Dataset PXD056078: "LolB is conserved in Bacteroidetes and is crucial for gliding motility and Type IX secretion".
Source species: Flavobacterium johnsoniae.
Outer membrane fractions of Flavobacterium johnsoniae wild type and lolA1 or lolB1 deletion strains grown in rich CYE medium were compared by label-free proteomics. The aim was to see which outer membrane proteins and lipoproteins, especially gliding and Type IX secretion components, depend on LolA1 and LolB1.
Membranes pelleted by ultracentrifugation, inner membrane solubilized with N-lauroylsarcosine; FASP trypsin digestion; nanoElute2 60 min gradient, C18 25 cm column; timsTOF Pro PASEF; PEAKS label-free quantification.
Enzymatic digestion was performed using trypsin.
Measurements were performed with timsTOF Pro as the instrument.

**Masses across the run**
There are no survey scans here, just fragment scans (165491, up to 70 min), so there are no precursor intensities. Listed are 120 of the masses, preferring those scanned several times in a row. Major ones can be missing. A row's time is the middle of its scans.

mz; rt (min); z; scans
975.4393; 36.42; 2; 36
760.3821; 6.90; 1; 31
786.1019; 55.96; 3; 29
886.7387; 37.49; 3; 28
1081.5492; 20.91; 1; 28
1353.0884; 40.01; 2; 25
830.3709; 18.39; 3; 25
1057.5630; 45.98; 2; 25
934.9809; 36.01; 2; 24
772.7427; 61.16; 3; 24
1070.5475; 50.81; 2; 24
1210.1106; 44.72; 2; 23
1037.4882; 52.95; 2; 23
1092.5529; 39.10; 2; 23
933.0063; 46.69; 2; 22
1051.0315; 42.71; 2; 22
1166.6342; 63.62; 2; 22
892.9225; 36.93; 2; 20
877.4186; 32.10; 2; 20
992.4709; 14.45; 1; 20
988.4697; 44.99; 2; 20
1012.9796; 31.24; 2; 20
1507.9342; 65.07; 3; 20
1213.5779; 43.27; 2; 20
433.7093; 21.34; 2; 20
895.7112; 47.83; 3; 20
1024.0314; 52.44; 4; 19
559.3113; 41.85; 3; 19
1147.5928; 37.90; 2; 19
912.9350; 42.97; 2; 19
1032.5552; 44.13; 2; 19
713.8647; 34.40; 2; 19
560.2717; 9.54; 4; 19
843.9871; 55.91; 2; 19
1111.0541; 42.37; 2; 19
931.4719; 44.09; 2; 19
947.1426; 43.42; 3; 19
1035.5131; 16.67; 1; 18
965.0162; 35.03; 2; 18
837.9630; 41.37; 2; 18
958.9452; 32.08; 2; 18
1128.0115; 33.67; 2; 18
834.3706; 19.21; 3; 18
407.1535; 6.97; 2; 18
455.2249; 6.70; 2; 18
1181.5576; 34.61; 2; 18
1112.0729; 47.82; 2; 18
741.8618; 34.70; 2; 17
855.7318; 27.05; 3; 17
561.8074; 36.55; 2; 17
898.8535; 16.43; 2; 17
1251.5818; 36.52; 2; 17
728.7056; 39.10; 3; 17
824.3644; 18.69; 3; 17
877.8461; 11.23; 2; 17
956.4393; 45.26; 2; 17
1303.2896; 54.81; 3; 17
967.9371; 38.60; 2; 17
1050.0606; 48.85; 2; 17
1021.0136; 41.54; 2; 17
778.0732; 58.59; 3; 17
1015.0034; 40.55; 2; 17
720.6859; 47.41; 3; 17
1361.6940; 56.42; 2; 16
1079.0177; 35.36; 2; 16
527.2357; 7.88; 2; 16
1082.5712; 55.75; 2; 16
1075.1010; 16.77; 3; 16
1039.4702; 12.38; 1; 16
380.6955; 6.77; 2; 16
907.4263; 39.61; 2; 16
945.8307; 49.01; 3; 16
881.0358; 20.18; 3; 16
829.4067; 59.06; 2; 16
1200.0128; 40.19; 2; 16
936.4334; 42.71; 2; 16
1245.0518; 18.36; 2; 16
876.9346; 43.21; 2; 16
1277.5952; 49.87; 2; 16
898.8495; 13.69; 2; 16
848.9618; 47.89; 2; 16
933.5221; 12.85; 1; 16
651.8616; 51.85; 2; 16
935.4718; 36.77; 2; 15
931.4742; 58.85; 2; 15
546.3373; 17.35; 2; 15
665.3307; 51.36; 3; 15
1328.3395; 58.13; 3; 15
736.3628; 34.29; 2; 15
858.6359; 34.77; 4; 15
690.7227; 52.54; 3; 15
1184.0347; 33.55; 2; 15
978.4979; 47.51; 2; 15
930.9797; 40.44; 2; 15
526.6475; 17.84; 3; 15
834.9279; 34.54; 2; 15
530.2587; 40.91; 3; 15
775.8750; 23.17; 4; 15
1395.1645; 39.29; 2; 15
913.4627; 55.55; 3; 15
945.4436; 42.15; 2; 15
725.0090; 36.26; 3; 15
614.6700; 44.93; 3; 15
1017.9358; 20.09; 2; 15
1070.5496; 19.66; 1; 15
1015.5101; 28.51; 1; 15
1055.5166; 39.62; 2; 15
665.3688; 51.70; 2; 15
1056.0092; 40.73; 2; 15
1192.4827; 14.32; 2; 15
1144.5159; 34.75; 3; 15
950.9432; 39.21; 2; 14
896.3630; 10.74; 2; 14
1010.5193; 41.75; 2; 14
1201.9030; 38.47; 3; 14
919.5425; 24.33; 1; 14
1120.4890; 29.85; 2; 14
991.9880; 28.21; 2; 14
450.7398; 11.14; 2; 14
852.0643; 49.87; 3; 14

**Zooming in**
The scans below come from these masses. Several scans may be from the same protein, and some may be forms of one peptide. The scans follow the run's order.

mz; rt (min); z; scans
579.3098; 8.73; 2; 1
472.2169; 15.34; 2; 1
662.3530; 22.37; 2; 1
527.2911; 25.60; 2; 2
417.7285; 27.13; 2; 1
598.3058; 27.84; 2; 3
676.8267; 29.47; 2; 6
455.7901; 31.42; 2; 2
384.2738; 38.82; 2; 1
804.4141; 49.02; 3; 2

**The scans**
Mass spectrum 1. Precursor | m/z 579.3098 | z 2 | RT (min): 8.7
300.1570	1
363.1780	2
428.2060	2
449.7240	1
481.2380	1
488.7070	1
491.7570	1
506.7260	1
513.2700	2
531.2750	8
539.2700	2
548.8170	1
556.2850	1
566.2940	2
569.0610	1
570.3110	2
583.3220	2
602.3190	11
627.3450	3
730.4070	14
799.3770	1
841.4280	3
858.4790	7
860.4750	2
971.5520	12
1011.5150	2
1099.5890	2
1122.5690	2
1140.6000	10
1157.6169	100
Likeliest peptide: GEIQKAPASEK [99%]
Ion assignments: b3 (300.1570), b4 (428.2060), y5-H2O (513.2700), y5 (531.2750), p-H2O²⁺ (570.3110), y6 (602.3190), b6 (627.3450), y7 (730.4070), y8-NH3 (841.4280), y8 (858.4790), y9 (971.5520), b10 (1011.5150), p (1157.6169)

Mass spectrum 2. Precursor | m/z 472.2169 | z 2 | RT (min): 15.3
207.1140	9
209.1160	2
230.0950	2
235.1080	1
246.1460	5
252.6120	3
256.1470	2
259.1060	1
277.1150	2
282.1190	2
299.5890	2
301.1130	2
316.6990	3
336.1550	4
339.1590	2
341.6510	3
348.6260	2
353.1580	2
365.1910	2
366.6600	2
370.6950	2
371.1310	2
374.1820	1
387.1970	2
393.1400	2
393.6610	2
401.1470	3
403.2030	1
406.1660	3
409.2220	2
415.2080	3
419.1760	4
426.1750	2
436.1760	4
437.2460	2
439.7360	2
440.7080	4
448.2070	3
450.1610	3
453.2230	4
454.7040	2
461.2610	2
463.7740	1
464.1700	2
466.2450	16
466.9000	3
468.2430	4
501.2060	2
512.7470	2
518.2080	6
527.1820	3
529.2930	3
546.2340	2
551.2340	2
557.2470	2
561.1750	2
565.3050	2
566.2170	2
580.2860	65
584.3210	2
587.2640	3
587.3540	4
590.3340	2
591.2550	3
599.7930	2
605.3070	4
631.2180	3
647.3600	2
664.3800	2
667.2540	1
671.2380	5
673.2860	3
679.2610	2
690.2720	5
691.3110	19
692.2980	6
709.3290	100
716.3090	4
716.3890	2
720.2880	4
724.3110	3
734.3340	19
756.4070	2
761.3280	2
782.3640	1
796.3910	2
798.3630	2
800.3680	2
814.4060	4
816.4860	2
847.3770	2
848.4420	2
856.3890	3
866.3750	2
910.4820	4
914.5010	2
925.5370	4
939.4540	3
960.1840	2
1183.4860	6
Likeliest peptide: SFENGYAR [99%]
Ion assignments: a2 (207.1140), b2 (235.1080), ENG internal (301.1130), a3 (336.1550), y3 (409.2220), y4 (466.2450), y5 (580.2860), y6-H2O (691.3110), y6-NH3 (692.2980), y6 (709.3290), y7 (856.3890)

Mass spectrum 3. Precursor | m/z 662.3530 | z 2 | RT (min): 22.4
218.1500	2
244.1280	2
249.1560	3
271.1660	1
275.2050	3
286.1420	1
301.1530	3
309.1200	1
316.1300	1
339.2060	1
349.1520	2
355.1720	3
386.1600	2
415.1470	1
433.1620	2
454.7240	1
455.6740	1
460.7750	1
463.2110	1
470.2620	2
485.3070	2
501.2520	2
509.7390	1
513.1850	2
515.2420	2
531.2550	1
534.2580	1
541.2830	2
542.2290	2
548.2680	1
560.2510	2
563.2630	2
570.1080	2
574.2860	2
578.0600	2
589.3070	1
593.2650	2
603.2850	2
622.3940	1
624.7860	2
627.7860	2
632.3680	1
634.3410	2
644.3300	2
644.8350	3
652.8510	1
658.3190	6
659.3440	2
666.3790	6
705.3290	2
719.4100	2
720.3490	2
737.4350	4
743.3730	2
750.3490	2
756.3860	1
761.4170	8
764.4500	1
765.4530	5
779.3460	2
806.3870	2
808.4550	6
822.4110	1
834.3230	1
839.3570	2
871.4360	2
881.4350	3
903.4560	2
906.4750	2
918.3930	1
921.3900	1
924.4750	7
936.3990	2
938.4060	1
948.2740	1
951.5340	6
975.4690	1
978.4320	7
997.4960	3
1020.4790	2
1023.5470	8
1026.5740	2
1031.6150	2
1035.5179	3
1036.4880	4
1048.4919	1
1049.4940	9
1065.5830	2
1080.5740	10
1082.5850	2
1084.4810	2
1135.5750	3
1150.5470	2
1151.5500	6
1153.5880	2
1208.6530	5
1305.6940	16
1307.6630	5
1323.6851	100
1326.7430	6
Likeliest peptide: DKEWVYIDKK [99%]
Ion assignments: b2 (244.1280), y2 (275.2050), y4-H2O (485.3070), b4-NH3 (542.2290), b9²⁺ (589.3070), b5 (658.3190), y5 (666.3790), y6 (765.4530), y7 (951.5340), b8 (1049.4940), y8 (1080.5740), y9 (1208.6530), p (1323.6851)
Probably co-isolated: GLESQADFVTKK/2 at m/z 661.85, with b5 (515.2420), y5 (622.3940), y7 (808.4550), y9 (1023.5470), b10 (1048.4919)

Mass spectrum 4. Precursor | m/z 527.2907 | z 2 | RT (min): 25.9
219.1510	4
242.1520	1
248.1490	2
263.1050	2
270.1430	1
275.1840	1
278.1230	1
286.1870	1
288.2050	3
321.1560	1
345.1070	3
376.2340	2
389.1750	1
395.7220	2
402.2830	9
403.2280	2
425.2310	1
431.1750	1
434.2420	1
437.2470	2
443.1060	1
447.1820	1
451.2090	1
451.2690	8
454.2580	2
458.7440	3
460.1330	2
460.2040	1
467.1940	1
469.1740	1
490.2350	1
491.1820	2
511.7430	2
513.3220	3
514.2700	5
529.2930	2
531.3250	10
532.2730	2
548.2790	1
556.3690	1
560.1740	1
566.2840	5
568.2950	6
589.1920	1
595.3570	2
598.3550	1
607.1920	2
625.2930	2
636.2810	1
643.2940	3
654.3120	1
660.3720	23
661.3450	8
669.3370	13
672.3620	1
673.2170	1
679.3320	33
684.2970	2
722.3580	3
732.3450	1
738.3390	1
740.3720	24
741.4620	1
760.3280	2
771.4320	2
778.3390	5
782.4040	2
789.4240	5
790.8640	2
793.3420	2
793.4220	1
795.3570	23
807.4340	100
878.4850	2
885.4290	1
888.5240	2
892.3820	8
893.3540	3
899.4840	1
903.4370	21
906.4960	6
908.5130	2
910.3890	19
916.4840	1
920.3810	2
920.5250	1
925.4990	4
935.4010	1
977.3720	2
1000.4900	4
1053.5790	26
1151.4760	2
Likeliest peptide: FVFEEVRK [99%]
Ion assignments: a2 (219.1510), y2-NH3 (286.1870), y3 (402.2830), y4-H2O (513.3220), y4 (531.3250), y5 (660.3720), y6-H2O (789.4240), y6 (807.4340), y7 (906.4960), p (1053.5790)

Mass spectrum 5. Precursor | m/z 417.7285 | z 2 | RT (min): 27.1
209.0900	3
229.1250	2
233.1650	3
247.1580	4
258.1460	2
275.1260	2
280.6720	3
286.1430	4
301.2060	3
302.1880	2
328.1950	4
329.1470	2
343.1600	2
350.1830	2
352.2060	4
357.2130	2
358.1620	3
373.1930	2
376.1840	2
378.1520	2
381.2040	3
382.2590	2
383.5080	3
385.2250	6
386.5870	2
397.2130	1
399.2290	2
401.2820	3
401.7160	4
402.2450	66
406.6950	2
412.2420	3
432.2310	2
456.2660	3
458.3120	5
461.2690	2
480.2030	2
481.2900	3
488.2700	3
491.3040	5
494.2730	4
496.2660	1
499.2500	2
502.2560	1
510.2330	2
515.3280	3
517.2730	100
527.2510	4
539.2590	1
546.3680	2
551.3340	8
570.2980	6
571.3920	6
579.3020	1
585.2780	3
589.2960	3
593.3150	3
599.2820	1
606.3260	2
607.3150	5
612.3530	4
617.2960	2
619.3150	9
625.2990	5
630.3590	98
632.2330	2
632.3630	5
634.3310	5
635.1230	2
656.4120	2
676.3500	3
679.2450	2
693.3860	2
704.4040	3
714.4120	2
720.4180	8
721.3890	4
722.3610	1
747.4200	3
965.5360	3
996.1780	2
Likeliest peptide: GFIDGVAR [98%]
Ion assignments: y2-NH3 (229.1250), y3-NH3 (328.1950), DGVA internal (343.1600), FID internal (376.1840), y4-NH3 (385.2250), y4 (402.2450), y5 (517.2730), b6 (589.2960), y6-H2O (612.3530), y6 (630.3590)

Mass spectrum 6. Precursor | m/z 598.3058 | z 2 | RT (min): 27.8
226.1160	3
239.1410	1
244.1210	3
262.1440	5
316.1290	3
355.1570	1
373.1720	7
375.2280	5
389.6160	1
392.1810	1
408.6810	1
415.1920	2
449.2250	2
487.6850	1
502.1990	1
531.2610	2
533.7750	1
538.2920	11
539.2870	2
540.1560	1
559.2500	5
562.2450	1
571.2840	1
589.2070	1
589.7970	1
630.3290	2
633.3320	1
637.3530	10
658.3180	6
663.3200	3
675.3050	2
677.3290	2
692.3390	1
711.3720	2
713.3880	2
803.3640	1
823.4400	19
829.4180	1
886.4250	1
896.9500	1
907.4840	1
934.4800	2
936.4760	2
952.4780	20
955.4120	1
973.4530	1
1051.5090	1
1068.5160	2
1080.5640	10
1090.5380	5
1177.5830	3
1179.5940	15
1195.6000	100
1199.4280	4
Compared with scan 3, this peptide measures about 128.09 Da lighter. The peaks in common include that scan's b5. Shifted by that mass: scan 3's y5 to 538.2920 (y4 here), y6 to 637.3530 (y5 here), y7 to 823.4400 (y6 here), y8 to 952.4780 (y7 here), y9 to 1080.5640 (y8 here).
Likeliest peptide: DKEWVYIDK [99%]
Ion assignments: b2-H2O (226.1160), y2 (262.1440), b3-H2O (355.1570), b3 (373.1720), y3 (375.2280), YID internal (392.1810), y4 (538.2920), b4 (559.2500), p-NH3²⁺ (589.7970), a5 (630.3290), y5 (637.3530), b5 (658.3180), b6-H2O (803.3640), y6 (823.4400), b7 (934.4800), y7 (952.4780), y8 (1080.5640), p (1195.6000)

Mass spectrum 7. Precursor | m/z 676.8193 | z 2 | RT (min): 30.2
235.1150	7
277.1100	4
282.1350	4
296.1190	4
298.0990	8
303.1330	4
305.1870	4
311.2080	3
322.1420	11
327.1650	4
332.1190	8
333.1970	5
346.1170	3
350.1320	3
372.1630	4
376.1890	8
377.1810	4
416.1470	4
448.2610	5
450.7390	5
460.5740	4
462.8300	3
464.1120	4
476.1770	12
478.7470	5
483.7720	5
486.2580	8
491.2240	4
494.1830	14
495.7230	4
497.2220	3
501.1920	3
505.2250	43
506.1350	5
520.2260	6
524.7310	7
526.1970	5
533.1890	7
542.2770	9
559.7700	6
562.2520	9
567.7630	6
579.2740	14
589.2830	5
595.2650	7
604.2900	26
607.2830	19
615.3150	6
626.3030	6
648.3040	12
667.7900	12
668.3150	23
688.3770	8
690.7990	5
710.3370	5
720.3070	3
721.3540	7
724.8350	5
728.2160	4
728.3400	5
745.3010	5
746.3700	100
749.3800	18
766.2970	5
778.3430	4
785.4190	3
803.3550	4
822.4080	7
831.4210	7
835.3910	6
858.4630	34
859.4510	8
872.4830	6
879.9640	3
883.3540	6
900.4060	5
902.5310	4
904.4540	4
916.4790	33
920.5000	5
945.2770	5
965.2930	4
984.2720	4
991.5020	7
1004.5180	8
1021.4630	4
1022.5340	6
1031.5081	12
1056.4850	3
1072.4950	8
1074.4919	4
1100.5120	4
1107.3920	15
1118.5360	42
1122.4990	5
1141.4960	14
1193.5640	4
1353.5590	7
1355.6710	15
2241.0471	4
Likeliest peptide: SFSDGLAAVEN(deam)GGK [95%]
Ion assignments: b3 (322.1420), y4 (376.1890), b5-H2O (476.1770), b5 (494.1830), y5 (505.2250), y12²⁺ (559.7700), y6 (604.2900), b6 (607.2830), p-NH3²⁺ (668.3150), y8 (746.3700), y9 (859.4510), y10 (916.4790), y11 (1031.5081), b11-H2O (1074.4919), y12-H2O (1100.5120), y12 (1118.5360)

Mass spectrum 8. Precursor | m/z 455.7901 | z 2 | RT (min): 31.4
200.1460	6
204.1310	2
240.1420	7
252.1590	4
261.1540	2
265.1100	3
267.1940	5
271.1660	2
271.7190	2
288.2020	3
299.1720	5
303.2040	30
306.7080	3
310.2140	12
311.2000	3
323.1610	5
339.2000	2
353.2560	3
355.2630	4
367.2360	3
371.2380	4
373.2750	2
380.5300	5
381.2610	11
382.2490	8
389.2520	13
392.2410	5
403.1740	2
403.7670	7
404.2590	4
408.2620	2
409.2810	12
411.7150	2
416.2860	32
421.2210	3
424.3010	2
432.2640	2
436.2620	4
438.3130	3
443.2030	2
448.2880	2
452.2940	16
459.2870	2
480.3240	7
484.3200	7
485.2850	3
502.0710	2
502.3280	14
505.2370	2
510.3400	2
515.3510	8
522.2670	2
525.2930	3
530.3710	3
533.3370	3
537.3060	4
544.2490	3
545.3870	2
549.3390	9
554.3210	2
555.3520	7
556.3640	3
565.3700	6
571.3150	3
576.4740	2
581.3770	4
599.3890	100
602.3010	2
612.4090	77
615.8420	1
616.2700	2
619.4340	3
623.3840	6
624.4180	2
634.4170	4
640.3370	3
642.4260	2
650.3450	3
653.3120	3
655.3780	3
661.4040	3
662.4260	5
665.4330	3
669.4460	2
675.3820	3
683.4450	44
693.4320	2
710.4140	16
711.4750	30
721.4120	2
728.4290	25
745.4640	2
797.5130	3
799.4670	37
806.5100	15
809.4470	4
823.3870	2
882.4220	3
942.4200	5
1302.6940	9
Likeliest peptide: NLAPVLVGK [99%]
Ion assignments: y2 (204.1310), b3 (299.1720), y3 (303.2040), y6²⁺ (306.7080), PVL internal (310.2140), PVLV internal (409.2810), y4 (416.2860), y5 (515.3510), y6 (612.4090), y7 (683.4450)
Probably co-isolated: LAEPLTLR/2 at m/z 456.78, with y2 (288.2020), y3 (389.2520), y5 (599.3890), y6 (728.4290), y7 (799.4670)

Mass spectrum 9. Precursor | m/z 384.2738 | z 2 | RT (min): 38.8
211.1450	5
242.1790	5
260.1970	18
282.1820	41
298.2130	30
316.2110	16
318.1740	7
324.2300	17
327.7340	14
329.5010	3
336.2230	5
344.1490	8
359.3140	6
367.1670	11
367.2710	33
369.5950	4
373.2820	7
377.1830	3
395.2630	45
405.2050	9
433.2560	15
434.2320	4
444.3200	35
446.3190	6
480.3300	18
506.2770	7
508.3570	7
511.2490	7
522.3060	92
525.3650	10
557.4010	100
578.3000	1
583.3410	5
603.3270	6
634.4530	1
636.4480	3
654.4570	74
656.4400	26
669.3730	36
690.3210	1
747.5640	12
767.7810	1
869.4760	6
Likeliest peptide: IPLALLK [95%]
Ion assignments: b2 (211.1450), y2 (260.1970), PLA internal (282.1820), LAL internal (298.2130), b3 (324.2300), y6²⁺ (327.7340), a4 (367.2710), y3 (373.2820), b4 (395.2630), y4 (444.3200), b5 (508.3570), y5 (557.4010), y6 (654.4570)

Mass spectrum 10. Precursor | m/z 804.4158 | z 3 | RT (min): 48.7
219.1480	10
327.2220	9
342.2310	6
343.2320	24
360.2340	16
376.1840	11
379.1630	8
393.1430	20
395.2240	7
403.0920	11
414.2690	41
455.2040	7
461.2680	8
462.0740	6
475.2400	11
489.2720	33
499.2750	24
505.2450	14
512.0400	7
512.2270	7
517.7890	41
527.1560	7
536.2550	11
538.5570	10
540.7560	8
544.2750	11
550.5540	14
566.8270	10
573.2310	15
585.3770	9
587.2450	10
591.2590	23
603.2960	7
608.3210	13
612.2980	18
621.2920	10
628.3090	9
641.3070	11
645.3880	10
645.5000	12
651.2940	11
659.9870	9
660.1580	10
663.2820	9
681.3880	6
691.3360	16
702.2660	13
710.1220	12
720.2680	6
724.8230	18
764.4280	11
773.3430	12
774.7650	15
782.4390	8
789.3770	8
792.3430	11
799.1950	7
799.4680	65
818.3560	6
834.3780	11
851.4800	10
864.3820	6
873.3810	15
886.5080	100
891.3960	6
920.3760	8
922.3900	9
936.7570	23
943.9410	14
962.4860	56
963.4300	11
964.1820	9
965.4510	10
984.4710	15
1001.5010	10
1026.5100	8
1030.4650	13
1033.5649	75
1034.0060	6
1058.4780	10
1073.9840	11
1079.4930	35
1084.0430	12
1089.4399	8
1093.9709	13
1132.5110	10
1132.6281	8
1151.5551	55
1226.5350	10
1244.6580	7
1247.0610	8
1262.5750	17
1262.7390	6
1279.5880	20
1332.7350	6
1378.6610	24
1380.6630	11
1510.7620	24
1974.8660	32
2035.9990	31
Likeliest peptide: FVIEPTYNDAEVFSTNGLAPVK [90%]
Ion assignments: a2 (219.1480), y3 (343.2320), b3 (360.2340), TYN internal (379.1630), YND internal (393.1430), y4 (414.2690), b4 (489.2720), y11²⁺ (566.8270), y7-NH3 (681.3880), y8-NH3 (782.4390), y8 (799.4680), y9 (886.5080), y19²⁺ (1026.5100), y10 (1033.5649), b9 (1079.4930), b10-H2O (1132.5110), y11 (1132.6281), y12-NH3 (1244.6580), b11-NH3 (1262.5750), b11 (1279.5880), y13 (1332.7350), b12 (1378.6610)

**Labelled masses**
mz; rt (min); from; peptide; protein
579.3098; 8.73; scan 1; GEIQKAPASEK; WG repeat-containing protein (A5FKY2)
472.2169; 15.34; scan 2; SFENGYAR; WG repeat-containing protein (A5FKY2)
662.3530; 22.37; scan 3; DKEWVYIDKK; WG repeat-containing protein (A5FKY2)
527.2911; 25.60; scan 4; FVFEEVRK; Hypothetical lipoprotein (A5FG02)
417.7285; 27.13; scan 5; GFIDGVAR; WG repeat-containing protein (A5FKY2)
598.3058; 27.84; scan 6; DKEWVYIDK; WG repeat-containing protein (A5FKY2)
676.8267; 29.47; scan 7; SFSDGLAAVEN(deam)GGK; WG repeat-containing protein (A5FKY2)
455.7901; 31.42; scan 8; NLAPVLVGK; WG repeat-containing protein (A5FKY2)
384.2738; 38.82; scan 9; IPLALLK; Hypothetical lipoprotein (A5FG02)
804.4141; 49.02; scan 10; FVIEPTYNDAEVFSTNGLAPVK; WG repeat-containing protein (A5FKY2)

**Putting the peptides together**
- Scans 1, 2, 3, 5, 6, 7, 8 and 10: 8 peptides of WG repeat-containing protein (Fjoh_1108, A5FKY2). These scans cover residues 50-63, 95-115, 152-159, 258-266, 277-298 and 334-341 of its 409 residues.
- Scans 4 and 9: 2 peptides of Hypothetical lipoprotein (Fjoh_2845, A5FG02). These scans cover residues 96-102 and 135-142 of its 142 residues.